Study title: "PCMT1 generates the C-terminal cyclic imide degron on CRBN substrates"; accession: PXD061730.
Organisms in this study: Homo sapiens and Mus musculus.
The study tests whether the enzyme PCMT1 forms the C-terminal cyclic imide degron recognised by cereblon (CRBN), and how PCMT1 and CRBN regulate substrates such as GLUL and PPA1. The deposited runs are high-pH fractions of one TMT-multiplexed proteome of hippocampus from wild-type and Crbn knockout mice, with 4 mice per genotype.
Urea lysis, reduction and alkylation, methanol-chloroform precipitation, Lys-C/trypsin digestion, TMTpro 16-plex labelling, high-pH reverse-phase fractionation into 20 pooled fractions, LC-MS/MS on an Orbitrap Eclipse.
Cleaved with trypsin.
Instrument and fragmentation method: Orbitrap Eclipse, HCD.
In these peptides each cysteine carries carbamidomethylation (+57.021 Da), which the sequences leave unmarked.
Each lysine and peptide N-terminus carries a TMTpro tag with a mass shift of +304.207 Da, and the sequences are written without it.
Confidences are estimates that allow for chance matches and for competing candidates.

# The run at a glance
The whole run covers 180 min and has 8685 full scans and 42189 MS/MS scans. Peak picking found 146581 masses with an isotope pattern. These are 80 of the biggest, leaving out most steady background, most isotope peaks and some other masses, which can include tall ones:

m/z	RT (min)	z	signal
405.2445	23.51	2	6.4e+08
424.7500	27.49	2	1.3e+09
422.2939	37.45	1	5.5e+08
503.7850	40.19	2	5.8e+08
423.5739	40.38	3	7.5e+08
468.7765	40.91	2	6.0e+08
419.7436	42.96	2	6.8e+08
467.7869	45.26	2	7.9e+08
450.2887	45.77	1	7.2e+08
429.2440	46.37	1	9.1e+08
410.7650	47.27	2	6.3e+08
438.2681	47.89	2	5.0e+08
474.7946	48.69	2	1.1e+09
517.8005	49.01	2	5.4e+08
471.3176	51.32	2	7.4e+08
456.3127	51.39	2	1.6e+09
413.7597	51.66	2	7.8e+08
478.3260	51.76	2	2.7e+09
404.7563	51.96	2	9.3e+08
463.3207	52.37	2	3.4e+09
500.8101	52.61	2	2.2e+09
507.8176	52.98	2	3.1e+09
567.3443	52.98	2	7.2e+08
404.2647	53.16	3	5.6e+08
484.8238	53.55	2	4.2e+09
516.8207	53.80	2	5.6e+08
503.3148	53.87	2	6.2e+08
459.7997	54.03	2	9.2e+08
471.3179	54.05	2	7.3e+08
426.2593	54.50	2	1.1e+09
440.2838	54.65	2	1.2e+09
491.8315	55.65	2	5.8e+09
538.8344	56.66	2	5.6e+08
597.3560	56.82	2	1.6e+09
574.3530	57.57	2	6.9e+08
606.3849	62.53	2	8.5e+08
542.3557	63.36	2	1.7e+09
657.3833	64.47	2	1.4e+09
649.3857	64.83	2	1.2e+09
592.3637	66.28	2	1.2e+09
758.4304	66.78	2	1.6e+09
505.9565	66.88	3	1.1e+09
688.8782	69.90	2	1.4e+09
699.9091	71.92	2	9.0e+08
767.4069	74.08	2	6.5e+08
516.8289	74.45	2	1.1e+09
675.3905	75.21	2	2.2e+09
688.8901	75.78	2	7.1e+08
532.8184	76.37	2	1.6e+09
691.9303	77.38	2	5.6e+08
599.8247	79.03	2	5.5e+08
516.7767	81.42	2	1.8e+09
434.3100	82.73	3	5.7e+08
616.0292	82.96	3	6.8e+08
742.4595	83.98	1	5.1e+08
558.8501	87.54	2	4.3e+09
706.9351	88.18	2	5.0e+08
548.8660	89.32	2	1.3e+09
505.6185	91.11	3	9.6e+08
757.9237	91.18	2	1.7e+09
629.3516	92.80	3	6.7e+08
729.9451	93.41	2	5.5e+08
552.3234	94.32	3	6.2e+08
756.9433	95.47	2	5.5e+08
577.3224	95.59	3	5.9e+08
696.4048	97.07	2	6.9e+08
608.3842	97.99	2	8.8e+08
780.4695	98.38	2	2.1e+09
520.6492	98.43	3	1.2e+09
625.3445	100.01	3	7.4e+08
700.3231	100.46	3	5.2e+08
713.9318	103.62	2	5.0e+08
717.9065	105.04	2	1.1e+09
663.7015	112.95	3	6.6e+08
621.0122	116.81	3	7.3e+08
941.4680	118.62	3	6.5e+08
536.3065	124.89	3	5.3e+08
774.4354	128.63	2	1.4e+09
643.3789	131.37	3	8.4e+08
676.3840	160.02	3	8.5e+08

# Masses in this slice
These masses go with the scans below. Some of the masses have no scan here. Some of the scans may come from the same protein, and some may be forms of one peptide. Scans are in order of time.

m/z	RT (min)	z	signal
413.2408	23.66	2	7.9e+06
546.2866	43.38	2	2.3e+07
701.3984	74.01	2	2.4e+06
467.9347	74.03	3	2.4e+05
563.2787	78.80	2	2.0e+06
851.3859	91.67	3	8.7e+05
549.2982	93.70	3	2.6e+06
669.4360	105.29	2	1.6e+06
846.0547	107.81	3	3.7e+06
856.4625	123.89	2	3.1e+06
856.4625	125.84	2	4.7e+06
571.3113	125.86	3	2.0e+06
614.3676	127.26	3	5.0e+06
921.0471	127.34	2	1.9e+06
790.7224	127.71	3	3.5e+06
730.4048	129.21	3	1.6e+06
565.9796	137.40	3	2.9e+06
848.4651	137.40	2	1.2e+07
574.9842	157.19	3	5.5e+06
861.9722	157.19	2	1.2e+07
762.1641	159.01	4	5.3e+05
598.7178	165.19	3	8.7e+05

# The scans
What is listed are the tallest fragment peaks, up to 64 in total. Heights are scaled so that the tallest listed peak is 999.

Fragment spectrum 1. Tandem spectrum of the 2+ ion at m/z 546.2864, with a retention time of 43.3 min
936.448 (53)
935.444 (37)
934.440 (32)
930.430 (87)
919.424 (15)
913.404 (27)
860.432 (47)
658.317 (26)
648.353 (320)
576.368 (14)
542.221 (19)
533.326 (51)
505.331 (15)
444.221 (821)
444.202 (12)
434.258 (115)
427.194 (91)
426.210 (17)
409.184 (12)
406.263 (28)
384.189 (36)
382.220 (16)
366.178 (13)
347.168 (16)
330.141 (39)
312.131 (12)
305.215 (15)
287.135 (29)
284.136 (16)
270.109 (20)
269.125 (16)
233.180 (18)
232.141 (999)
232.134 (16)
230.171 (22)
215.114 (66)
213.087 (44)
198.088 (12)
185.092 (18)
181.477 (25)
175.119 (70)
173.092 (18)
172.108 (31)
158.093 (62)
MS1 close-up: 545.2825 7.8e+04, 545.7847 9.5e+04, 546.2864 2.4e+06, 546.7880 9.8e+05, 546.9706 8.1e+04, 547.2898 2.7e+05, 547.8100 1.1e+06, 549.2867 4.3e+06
Fragment matches: y1 175.12, y2 232.14, y3 347.17, y4 444.22, y6 658.32, b1 434.26, b2 533.33, b3 648.35, b5 860.43, y1-17 158.09, y2-17 215.11, y3-17 330.14, y4-18 426.21, y4-17 427.19, y5-17 542.22, a1 406.26, a2 505.33, internal DP-28 185.09, internal DP 213.09, internal PDG 270.11, intact tag 305.22
Peptide candidates:
#1 EVDPDGR 0.99
Source protein: Dynamin-1-like protein (Dnm1l, Q8K1M6)

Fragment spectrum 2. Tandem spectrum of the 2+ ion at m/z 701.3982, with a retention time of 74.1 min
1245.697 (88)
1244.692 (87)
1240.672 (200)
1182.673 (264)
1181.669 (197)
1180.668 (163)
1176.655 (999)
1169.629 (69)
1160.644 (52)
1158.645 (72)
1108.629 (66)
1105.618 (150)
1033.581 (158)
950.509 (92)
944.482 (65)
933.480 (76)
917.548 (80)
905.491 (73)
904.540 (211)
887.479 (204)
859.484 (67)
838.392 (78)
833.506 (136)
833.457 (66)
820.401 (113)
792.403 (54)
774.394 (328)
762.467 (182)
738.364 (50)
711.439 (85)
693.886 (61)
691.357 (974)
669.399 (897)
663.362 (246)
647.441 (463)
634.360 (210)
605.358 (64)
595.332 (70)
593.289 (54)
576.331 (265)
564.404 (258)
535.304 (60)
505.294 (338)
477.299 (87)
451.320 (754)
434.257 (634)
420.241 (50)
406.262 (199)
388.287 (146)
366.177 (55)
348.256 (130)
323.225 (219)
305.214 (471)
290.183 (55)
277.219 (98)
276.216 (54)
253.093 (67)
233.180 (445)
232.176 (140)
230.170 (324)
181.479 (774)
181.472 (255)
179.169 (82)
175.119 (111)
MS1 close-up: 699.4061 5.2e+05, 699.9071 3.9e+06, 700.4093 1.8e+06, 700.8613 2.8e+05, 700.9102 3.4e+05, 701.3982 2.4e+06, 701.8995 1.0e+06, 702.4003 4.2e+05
Fragment matches: y1 451.32, y2 564.40, y3 711.44, b1 434.26, b2 505.29, b3 576.33, b4 691.36, b5 838.39, y3-64 647.44, y4-64 762.47, y5-64 833.51, y6-64 904.54, b5-64 774.39, b6-64 887.48, a1 406.26, a2 477.30, a4 663.36, precursor-64^2 669.40, intact tag 305.21
Peptide candidates:
#1 EAADM(+15.99)LK 0.99
Source protein: Dynamin-1-like protein (Dnm1l, Q8K1M6)

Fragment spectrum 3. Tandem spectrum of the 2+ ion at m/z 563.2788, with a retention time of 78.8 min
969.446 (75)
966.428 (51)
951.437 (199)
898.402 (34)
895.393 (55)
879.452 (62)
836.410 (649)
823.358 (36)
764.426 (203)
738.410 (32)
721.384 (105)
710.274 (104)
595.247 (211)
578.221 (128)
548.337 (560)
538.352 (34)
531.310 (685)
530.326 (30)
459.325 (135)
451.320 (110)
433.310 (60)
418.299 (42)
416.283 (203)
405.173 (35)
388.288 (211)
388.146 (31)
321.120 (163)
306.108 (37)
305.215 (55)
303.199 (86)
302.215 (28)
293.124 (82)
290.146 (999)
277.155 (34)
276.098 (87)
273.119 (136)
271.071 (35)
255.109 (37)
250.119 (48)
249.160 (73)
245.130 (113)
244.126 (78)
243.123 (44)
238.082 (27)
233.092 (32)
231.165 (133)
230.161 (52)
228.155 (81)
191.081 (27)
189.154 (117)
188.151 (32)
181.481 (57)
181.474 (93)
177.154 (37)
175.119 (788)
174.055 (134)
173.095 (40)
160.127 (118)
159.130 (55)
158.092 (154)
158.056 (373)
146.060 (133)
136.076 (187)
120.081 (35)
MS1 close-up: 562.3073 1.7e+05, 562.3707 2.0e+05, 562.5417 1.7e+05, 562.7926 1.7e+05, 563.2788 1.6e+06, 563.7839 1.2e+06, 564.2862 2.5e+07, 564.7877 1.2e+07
Fragment matches: none
Peptide candidates: unidentified

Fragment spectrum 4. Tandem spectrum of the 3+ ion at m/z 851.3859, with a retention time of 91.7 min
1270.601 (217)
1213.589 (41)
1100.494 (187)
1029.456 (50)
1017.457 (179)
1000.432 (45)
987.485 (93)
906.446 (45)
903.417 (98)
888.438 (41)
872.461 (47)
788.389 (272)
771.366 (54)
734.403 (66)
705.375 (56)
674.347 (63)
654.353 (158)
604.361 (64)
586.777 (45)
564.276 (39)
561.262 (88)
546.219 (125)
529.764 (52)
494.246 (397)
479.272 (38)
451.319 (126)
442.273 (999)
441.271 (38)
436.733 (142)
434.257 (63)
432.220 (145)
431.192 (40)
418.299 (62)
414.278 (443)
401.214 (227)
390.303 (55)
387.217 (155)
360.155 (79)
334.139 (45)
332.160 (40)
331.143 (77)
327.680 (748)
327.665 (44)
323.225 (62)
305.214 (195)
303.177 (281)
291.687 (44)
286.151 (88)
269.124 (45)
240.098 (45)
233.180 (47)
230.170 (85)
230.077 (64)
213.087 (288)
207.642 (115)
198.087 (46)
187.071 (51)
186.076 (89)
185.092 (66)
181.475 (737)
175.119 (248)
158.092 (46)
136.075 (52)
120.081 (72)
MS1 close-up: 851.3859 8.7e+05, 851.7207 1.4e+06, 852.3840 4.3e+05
Fragment matches: y1 175.12, y2 303.18, y3 432.22, y4 561.26, y5 674.35, y6 788.39, y7 903.42, y8 1017.46, b1 442.27, b3 654.35, b3^2 327.68, b4^2 401.21, b5 872.46, b5^2 436.73, b6 987.49, b6^2 494.25, b7^2 529.76, y1-17 158.09, y2-17 286.15, y6-17 771.37, y8-17 1000.43, y9-64 1100.49, y11-64 1270.60, a1 414.28, internal PD-28 185.09, internal AD 187.07, internal PD 213.09, internal NN(+0.98) 230.08, internal CGL 331.14, internal DFA 334.14, internal PDF 360.16, internal PDFA 431.19, internal PDFAD 546.22, imm(F) 120.08, intact tag 305.21
Peptide candidates:
#1 HPDFADACGLM(+15.99)NN(+0.98)NIEEQR 0.95
Source protein: Dynamin-1-like protein (Dnm1l, Q8K1M6)

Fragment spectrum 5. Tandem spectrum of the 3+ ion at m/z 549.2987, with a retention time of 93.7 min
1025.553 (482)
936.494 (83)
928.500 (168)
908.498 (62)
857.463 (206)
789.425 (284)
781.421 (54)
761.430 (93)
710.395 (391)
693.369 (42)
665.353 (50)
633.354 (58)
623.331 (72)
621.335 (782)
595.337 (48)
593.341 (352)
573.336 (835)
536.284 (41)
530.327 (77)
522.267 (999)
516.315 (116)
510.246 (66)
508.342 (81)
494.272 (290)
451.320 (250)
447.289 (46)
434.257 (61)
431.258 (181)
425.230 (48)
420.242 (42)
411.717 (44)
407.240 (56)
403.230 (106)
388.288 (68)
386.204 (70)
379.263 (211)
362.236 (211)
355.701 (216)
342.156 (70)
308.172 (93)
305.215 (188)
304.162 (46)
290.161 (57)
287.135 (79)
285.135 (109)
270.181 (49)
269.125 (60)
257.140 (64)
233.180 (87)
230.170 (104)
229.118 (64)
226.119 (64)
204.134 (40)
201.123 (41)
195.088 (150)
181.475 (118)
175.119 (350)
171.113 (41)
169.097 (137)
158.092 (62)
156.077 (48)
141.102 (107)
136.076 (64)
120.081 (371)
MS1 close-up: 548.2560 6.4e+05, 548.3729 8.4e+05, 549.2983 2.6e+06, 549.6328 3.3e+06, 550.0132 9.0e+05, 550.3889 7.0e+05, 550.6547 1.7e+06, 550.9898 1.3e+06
Fragment matches: y1 175.12, y2 304.16, y3 403.23, y4 516.32, y5 573.34, y6 710.40, y6^2 355.70, y7 857.46, y8 928.50, y9 1025.55, b1 362.24, b2 522.27, b3 621.34, b5 789.43, b6 936.49, y1-17 158.09, y2-17 287.14, y3-17 386.20, y6-17 693.37, a2 494.27, a3 593.34, a5 761.43, a6 908.50, internal PA-28 141.10, internal PA 169.10, internal GI 171.11, internal HG 195.09, internal VE-28 201.12, internal VE 229.12, internal FH-28 257.14, internal GIV 270.18, internal FH 285.14, internal HGI 308.17, internal FHG 342.16, internal HGIV 407.24, internal PAFHG 510.25, internal PAFHGI 623.33, imm(F) 120.08, intact tag 305.22
Peptide candidates:
#1 GCVPAFHGIVER 0.99
Source protein: Inositol-trisphosphate 3-kinase A (Itpka, Q8R071)

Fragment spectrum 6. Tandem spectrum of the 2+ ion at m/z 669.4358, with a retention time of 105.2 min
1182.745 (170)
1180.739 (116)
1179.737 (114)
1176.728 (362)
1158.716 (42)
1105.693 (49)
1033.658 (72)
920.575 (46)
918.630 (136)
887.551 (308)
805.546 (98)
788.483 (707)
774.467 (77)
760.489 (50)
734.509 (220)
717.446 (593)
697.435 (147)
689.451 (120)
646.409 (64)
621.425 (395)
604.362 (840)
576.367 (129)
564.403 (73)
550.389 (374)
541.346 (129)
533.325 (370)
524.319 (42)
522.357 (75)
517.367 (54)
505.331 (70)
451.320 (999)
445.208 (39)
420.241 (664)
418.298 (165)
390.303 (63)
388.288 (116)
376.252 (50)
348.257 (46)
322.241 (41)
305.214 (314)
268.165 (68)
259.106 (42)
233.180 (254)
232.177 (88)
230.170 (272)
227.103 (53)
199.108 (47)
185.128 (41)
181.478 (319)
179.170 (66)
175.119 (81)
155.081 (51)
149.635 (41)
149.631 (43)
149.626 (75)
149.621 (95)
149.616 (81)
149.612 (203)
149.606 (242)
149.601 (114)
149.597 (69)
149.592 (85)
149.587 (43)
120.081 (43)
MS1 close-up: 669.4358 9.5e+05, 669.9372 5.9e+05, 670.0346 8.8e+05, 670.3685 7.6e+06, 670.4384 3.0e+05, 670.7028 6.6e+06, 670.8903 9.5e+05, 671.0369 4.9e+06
Fragment matches: y1 451.32, y2 550.39, y3 621.43, y4 734.51, y5 805.55, y6 918.63, b1 420.24, b2 533.33, b3 604.36, b4 717.45, b5 788.48, b6 887.55, a2 505.33, a3 576.37, a4 689.45, a5 760.49, internal LA 185.13, intact tag 305.21
Peptide candidates:
#1 DLALAVK 0.99
Source protein: Tetratricopeptide repeat protein 38 (Ttc38, A3KMP2)

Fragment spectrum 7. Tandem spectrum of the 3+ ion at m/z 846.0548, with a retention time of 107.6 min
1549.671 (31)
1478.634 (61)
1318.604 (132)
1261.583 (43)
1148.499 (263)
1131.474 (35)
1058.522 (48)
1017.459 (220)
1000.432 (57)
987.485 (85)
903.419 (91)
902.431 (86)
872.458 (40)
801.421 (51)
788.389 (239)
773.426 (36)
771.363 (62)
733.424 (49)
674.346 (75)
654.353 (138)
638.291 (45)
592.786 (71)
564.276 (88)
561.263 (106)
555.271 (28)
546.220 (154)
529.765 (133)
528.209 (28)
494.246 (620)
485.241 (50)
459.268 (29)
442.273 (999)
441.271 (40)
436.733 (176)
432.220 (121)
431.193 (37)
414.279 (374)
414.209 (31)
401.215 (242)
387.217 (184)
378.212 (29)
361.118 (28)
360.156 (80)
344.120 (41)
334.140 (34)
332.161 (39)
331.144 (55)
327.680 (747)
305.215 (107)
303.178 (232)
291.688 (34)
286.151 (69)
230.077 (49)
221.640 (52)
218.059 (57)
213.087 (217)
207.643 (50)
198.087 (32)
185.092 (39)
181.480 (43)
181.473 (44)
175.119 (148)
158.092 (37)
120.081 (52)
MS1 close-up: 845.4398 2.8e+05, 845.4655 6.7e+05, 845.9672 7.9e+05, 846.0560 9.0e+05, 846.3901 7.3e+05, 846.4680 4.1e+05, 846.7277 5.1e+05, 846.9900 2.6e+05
Relative to scan 4, this peptide measures about 15.99 Da lighter. Recurring here: scan 4's y1, y2, y3, y4, y5, y6, y7 and y8.
Fragment matches: y1 175.12, y2 303.18, y3 432.22, y4 561.26, y5 674.35, y6 788.39, y7 903.42, y8 1017.46, y9 1148.50, y10 1261.58, y11 1318.60, y12 1478.63, y13 1549.67, b1 442.27, b1^2 221.64, b3 654.35, b3^2 327.68, b4 801.42, b4^2 401.22, b5 872.46, b5^2 436.73, b6 987.49, b6^2 494.25, b7 1058.52, b7^2 529.77, b9^2 638.29, y1-17 158.09, y2-17 286.15, y3-18 414.21, y6-17 771.36, y8-17 1000.43, y9-17 1131.47, b6-18^2 485.24, a1 414.28, a4 773.43, internal PD-28 185.09, internal PD 213.09, internal CG 218.06, internal NN(+0.98) 230.08, internal CGL 331.14, internal DFA 334.14, internal NN(+0.98)N 344.12, internal PDF 360.16, internal MNN(+0.98) 361.12, internal PDFA 431.19, internal PDFAD 546.22, imm(F) 120.08, intact tag 305.22
Peptide candidates:
#1 HPDFADACGLMNN(+0.98)NIEEQR 0.85
#2 HPDFADACGLMN(+0.98)NNIEEQR 0.10
The site of the modification is ambiguous.
Source protein: Dynamin-1-like protein (Dnm1l, Q8K1M6)

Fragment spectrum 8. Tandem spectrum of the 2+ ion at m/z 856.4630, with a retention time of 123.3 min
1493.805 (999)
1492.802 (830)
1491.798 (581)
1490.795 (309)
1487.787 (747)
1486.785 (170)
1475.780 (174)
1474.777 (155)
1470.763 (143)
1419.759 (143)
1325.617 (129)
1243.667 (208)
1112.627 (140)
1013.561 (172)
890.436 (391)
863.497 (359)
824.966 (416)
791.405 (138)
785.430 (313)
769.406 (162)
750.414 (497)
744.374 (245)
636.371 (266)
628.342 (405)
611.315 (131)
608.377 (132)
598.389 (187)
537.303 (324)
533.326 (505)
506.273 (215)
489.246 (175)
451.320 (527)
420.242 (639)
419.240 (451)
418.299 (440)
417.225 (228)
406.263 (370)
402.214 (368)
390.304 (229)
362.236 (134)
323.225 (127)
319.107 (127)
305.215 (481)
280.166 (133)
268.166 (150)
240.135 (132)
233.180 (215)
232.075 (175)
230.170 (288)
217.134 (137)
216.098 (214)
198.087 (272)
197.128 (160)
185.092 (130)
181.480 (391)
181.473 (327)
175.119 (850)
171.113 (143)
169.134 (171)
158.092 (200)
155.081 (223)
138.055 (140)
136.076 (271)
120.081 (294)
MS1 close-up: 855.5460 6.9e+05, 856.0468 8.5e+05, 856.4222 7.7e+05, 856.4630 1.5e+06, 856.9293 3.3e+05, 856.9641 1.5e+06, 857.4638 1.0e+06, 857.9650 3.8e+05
Fragment matches: y1 175.12, y3 419.24, y4 506.27, b1 406.26, b2 537.30, b3 636.37, b4 750.41, b5 863.50, y1-17 158.09, y3-17 402.21, y4-17 489.25, y7-64 785.43, a3 608.38, imm(F) 120.08, intact tag 305.22
Peptide candidates:
#1 TMVNLPVM(+15.99)SPFR 0.99
Source protein: Inositol-trisphosphate 3-kinase A (Itpka, Q8R071)

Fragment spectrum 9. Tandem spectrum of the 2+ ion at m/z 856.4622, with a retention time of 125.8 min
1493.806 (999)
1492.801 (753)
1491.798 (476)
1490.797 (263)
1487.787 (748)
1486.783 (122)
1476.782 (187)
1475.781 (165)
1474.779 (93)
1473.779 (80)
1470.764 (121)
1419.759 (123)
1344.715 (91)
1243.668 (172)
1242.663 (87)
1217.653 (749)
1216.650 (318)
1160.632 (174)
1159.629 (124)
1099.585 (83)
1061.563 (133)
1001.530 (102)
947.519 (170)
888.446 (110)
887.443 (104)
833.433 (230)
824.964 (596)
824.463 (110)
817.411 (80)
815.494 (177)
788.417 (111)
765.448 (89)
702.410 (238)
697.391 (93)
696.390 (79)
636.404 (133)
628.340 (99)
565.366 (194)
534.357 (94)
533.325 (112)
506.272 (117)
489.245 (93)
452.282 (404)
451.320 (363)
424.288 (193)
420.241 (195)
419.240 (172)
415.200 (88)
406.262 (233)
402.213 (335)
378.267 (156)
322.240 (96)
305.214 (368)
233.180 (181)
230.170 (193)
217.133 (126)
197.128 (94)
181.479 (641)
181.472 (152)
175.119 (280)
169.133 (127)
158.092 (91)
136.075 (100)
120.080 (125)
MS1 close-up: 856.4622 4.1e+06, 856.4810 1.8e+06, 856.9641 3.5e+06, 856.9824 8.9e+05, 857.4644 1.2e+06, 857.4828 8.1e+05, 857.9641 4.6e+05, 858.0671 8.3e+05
Same precursor as scan 8, but 2 min later. A modification may sit on another residue here, which would move the fragments between the two sites. Shared peaks include that scan's b1, y1, y3 and y4.
Fragment matches: y1 175.12, y3 419.24, y4 506.27, y7 833.43, y10 1159.63, b1 406.26, y1-17 158.09, y3-17 402.21, y4-17 489.25, y11-64 1242.66, b4-64 702.41, b5-64 815.49, a1 378.27, precursor-64^2 824.46, imm(F) 120.08, intact tag 305.21, y10 iso1 1160.63
Peptide candidates:
#1 TM(+15.99)VNLPVMSPFR 0.90
Source protein: Inositol-trisphosphate 3-kinase A (Itpka, Q8R071)

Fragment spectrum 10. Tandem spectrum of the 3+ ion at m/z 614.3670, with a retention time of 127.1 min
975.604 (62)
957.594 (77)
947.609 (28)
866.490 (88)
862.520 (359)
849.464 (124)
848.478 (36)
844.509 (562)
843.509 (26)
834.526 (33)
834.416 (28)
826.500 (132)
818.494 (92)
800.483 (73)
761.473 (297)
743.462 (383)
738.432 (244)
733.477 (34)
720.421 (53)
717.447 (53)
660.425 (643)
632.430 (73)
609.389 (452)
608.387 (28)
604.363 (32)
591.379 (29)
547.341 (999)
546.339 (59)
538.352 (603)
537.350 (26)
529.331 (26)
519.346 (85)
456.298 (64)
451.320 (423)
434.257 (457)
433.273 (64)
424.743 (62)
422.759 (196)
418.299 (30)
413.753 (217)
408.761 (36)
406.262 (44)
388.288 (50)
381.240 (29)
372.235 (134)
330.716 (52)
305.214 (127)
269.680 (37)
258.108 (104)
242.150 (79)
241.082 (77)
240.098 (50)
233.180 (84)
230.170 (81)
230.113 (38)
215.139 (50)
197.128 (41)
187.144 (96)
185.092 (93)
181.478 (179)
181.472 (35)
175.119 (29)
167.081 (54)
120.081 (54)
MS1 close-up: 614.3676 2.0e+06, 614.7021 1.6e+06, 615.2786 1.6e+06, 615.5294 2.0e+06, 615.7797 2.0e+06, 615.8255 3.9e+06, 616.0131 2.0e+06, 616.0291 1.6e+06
Fragment matches: y1 451.32, y2 538.35, y2^2 269.68, y3 609.39, y4 738.43, y5 866.49, b1 434.26, b2 547.34, b3 660.43, b4 761.47, b5 862.52, b6 975.60, y3-18 591.38, y4-18 720.42, y5-18 848.48, y5-17 849.46, y5-18^2 424.74, b2-18 529.33, b4-18 743.46, b5-18 844.51, b6-18 957.59, a1 406.26, a2 519.35, a3 632.43, a4 733.48, a5 834.53, a6 947.61, internal LT-28 187.14, internal LT-18 197.13, internal LT 215.14, internal QE-28 230.11, internal QE-18 240.10, internal LQ 242.15, internal QE 258.11, intact tag 305.21
Peptide candidates:
#1 ELLTTLQEASK 0.99
Source protein: Tetratricopeptide repeat protein 38 (Ttc38, A3KMP2)

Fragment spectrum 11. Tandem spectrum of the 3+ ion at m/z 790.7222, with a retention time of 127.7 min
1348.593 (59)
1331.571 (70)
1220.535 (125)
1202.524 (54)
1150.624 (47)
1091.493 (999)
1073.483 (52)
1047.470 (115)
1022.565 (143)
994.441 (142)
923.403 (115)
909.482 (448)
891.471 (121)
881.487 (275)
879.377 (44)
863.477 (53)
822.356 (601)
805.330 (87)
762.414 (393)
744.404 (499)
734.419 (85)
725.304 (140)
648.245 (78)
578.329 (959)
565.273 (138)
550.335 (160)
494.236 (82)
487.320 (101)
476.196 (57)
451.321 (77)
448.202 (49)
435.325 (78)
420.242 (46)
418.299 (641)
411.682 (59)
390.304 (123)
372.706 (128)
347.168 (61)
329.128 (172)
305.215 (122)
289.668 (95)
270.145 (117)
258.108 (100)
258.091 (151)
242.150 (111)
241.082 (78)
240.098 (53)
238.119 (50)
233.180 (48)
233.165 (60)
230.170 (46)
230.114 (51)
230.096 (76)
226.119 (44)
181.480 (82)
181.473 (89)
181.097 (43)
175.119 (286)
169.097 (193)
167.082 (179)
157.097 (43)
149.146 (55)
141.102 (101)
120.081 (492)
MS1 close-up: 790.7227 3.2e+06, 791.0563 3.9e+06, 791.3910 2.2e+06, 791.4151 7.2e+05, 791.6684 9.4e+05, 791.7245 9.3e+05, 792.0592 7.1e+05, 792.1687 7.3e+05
Fragment matches: y1 175.12, y3 347.17, y4 494.24, y5 565.27, y6 725.30, y7 822.36, y7^2 411.68, y8 923.40, y9 994.44, y10 1091.49, y11 1220.54, y12 1348.59, b1 418.30, b2 578.33, b4 762.41, b5 909.48, b6 1022.57, b7 1150.62, y7-17 805.33, y10-18 1073.48, y11-18 1202.52, y12-17 1331.57, b4-18 744.40, b5-18 891.47, a1 390.30, a2 550.34, a4 734.42, a5 881.49, internal PA-28 141.10, internal PA 169.10, internal CP-28 230.10, internal QE-28 230.11, internal QE-18 240.10, internal LQ 242.15, internal CP 258.09, internal QE 258.11, internal PAT 270.15, internal PCA 329.13, internal PCAF 476.20, internal PCAFGD 648.25, imm(F) 120.08, intact tag 305.22
Peptide candidates:
#1 LCPSFLQEPATPCAFGDR 0.99
Source protein: tRNA-dihydrouridine(47) synthase [NAD(P)(+)]-like (Dus3l, Q91XI1)

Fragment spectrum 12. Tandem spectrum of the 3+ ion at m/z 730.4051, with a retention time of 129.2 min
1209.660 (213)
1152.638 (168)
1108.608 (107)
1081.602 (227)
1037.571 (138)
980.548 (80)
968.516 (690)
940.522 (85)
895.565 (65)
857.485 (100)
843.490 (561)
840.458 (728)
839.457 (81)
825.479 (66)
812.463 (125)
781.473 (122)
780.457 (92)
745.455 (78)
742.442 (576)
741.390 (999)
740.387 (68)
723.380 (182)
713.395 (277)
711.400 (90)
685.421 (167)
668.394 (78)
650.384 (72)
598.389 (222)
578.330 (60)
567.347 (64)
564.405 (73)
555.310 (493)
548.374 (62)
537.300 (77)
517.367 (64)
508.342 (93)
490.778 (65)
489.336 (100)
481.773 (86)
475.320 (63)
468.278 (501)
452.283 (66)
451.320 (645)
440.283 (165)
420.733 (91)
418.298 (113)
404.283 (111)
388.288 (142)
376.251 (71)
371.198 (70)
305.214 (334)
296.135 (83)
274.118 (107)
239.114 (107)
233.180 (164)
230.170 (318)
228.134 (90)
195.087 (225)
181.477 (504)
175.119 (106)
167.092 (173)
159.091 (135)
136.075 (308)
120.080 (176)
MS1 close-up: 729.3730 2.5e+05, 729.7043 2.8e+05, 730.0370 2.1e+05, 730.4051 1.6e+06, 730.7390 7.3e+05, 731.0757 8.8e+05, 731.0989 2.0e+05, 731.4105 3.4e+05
Fragment matches: y1 451.32, y2 598.39, y3 685.42, y4 742.44, y5 843.49, y6 980.55, y6^2 490.78, y7 1037.57, y8 1108.61, b1 468.28, b2 555.31, b3 741.39, b4 840.46, b5 968.52, b6 1081.60, b7 1152.64, b8 1209.66, y3-17 668.39, y5-18 825.48, y6-18^2 481.77, b2-18 537.30, b3-18 723.38, a1 440.28, a3 713.40, a4 812.46, a5 940.52, internal GH-28 167.09, internal GH 195.09, internal VQ 228.13, internal HT 239.11, internal SW 274.12, internal GHT 296.14, imm(F) 120.08, imm(Y) 136.08, imm(W) 159.09, intact tag 305.21
Peptide candidates:
#1 YSWVQLAGHTGSFK 0.99
Source protein: Inositol-trisphosphate 3-kinase A (Itpka, Q8R071)

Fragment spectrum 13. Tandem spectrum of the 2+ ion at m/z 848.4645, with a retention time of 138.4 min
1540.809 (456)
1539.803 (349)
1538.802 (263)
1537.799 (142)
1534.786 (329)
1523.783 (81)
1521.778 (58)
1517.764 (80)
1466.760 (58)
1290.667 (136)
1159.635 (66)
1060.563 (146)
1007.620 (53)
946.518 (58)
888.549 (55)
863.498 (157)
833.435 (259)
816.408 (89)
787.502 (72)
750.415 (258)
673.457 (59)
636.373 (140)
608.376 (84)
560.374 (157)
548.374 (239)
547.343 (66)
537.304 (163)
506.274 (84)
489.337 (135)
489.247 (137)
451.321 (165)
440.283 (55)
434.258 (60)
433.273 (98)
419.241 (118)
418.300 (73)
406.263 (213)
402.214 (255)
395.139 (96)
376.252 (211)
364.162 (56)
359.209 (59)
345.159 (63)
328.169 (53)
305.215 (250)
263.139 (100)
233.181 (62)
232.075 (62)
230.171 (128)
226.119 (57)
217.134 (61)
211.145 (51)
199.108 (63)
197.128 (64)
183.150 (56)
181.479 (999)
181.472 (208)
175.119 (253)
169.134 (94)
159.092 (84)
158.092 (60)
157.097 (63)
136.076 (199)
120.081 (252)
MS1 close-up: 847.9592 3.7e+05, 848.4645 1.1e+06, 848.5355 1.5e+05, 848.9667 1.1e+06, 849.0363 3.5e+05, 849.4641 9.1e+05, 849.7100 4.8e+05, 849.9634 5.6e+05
Compared with scan 9, the neutral mass is about 16.00 Da lighter. Shared peaks include scan 9's b1, y1, y3, y4, y7 and y10.
Fragment matches: y1 175.12, y3 419.24, y4 506.27, y7 833.44, y8 946.52, y9 1060.56, y10 1159.64, y11 1290.67, b1 406.26, b2 537.30, b3 636.37, b4 750.42, b5 863.50, y1-17 158.09, y3-17 402.21, y4-17 489.25, y7-17 816.41, a3 608.38, internal PVM 328.17, internal MVN 345.16, imm(F) 120.08, intact tag 305.22
Peptide candidates:
#1 TMVNLPVMSPFR 0.99
Source protein: Inositol-trisphosphate 3-kinase A (Itpka, Q8R071)

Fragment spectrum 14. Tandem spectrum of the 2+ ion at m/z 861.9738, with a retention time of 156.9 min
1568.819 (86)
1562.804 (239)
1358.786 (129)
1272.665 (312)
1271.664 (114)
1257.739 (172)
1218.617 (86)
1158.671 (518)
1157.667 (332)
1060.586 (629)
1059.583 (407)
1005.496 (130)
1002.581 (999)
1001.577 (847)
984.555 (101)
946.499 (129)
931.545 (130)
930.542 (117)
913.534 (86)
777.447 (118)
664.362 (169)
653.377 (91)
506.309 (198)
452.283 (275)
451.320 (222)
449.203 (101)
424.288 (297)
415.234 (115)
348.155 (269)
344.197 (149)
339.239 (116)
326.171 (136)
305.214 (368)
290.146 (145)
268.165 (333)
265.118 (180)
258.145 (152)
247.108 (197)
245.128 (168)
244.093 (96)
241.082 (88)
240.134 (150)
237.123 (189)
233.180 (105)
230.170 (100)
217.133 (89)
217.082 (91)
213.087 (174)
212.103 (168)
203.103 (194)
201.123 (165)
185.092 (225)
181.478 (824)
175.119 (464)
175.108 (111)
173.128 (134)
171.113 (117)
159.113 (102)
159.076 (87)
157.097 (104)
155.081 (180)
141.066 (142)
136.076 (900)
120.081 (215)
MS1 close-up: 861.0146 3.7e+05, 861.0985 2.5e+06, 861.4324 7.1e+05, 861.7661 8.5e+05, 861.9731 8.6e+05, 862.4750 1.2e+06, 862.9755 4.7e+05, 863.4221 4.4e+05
Fragment matches: y1 175.12, y2 290.15, y8 946.50, y9 1059.58, y11 1271.66, b1 452.28, b3 664.36, b4 777.45, a1 424.29, imm(F) 120.08, intact tag 305.21
Peptide candidates:
#1 FPDLPFVALEDR 0.90
Source protein: 5'(3')-deoxyribonucleotidase, mitochondrial (Nt5m, Q8VCE6)

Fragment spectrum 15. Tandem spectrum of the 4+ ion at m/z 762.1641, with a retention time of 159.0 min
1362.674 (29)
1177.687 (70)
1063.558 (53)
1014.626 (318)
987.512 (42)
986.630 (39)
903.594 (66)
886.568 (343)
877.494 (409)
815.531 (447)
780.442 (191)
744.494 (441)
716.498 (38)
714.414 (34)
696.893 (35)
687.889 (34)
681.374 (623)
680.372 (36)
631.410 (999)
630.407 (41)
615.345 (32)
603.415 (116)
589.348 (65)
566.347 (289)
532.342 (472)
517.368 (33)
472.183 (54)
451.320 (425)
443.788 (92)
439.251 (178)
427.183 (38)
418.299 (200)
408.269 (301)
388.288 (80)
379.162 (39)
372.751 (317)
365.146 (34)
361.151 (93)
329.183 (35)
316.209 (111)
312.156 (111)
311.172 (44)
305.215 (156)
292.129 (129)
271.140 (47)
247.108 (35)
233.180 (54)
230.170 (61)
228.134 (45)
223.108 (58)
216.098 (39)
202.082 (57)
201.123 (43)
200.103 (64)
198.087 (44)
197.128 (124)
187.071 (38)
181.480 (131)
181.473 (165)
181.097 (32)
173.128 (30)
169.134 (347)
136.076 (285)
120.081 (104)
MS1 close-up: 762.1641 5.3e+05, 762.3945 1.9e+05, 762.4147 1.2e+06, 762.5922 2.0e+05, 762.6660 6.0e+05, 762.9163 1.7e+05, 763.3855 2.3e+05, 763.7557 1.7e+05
Fragment matches: y1 451.32, y2 566.35, y3 681.37, y4 780.44, y5 877.49, y5^2 439.25, y7 1063.56, b1 418.30, b2 532.34, b3 631.41, b4 744.49, b5 815.53, b6 886.57, b7 1014.63, b8 1177.69, a3 603.42, a4 716.50, a7 986.63, internal PV-28 169.13, internal SL-28 173.13, internal GE 187.07, internal PV 197.13, internal QS-18 198.09, internal AQ 200.10, internal SL 201.12, internal NS 202.08, internal QS 216.10, internal LN 228.13, internal AAQ 271.14, internal QY 292.13, internal QSL-18 311.17, internal PVD 312.16, internal QSL 329.18, internal YQS-18 361.15, internal NSY 365.15, internal YQS 379.16, internal PVDD 427.18, imm(Y) 136.08, intact tag 305.22
Peptide candidates:
#1 INVLAAQYQSLLNSYGEPVDDK 0.99
Source protein: Dynamin-1-like protein (Dnm1l, Q8K1M6)

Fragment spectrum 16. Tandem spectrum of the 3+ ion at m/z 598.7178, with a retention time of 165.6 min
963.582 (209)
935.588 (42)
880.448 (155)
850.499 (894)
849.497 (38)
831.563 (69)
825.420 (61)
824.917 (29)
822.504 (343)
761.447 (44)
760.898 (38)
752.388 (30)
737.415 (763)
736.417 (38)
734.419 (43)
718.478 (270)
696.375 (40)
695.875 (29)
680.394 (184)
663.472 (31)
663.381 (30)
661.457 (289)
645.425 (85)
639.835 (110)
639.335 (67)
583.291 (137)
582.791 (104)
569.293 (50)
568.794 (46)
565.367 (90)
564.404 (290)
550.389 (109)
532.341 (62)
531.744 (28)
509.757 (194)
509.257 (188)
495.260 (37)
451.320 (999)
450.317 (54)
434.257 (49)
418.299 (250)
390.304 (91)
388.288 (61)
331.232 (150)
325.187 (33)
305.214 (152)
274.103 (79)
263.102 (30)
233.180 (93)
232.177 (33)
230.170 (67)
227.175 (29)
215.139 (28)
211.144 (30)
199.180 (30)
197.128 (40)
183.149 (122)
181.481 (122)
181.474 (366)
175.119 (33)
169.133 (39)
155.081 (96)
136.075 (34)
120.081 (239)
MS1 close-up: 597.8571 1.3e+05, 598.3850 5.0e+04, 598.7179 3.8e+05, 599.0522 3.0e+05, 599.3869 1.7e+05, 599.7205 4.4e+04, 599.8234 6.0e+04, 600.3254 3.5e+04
Fragment matches: y1 451.32, y2 564.40, y3 661.46, y3^2 331.23, y4 718.48, y5 831.56, b1 418.30, b2 565.37, b3 680.39, b4 737.42, b5 850.50, b6 963.58, a1 390.30, a5 822.50, a6 935.59, internal GP 155.08, internal PL-28 183.15, internal LI-28 199.18, internal PL 211.14, internal LI 227.18, internal FD 263.10, imm(F) 120.08, intact tag 305.21
Peptide candidates:
#1 LFDGLILGPLK 0.99
Source protein: Interferon regulatory factor 3 (Irf3, P70671)

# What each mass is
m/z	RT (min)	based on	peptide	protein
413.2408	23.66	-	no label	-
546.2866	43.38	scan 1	EVDPDGR	Dnm1l
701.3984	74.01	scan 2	EAADM(+15.99)LK	Dnm1l
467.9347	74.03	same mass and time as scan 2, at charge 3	EAADM(+15.99)LK	Dnm1l
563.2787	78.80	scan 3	no label	-
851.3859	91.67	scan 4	HPDFADACGLM(+15.99)NN(+0.98)NIEEQR	Dnm1l
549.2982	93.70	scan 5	GCVPAFHGIVER	Itpka
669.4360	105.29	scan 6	DLALAVK	Ttc38
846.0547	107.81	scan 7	HPDFADACGLMNN(+0.98)NIEEQR (site uncertain)	Dnm1l
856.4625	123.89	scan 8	TMVNLPVM(+15.99)SPFR	Itpka
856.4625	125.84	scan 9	TM(+15.99)VNLPVMSPFR	Itpka
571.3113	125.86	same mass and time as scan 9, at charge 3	TM(+15.99)VNLPVMSPFR	Itpka
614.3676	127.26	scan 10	ELLTTLQEASK	Ttc38
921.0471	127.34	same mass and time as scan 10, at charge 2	ELLTTLQEASK	Ttc38
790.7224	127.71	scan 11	LCPSFLQEPATPCAFGDR	Dus3l
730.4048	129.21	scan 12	YSWVQLAGHTGSFK	Itpka
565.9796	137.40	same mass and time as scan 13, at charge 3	TMVNLPVMSPFR	Itpka
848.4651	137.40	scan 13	TMVNLPVMSPFR	Itpka
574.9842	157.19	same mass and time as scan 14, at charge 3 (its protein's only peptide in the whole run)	FPDLPFVALEDR	Nt5m (rests on one peptide)
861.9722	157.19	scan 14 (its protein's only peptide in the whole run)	FPDLPFVALEDR	Nt5m (rests on one peptide)
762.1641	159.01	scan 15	INVLAAQYQSLLNSYGEPVDDK	Dnm1l
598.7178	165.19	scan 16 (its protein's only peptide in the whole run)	LFDGLILGPLK	Irf3 (rests on one peptide)

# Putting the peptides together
- Scans 1, 2, 4, 7 and 15: 4 peptides of Dynamin-1-like protein (Dnm1l, Q8K1M6). These scans cover residues 202-208, 308-329, 498-516 and 712-718 of its 736 residues.
- Scans 5, 8, 9, 12 and 13: 3 peptides of Inositol-trisphosphate 3-kinase A (Itpka, Q8R071). These scans cover residues 170-181, 184-197 and 227-238 of its 459 residues.
- Scans 6 and 10: 2 peptides of Tetratricopeptide repeat protein 38 (Ttc38, A3KMP2). These scans cover residues 84-90 and 347-357 of its 465 residues.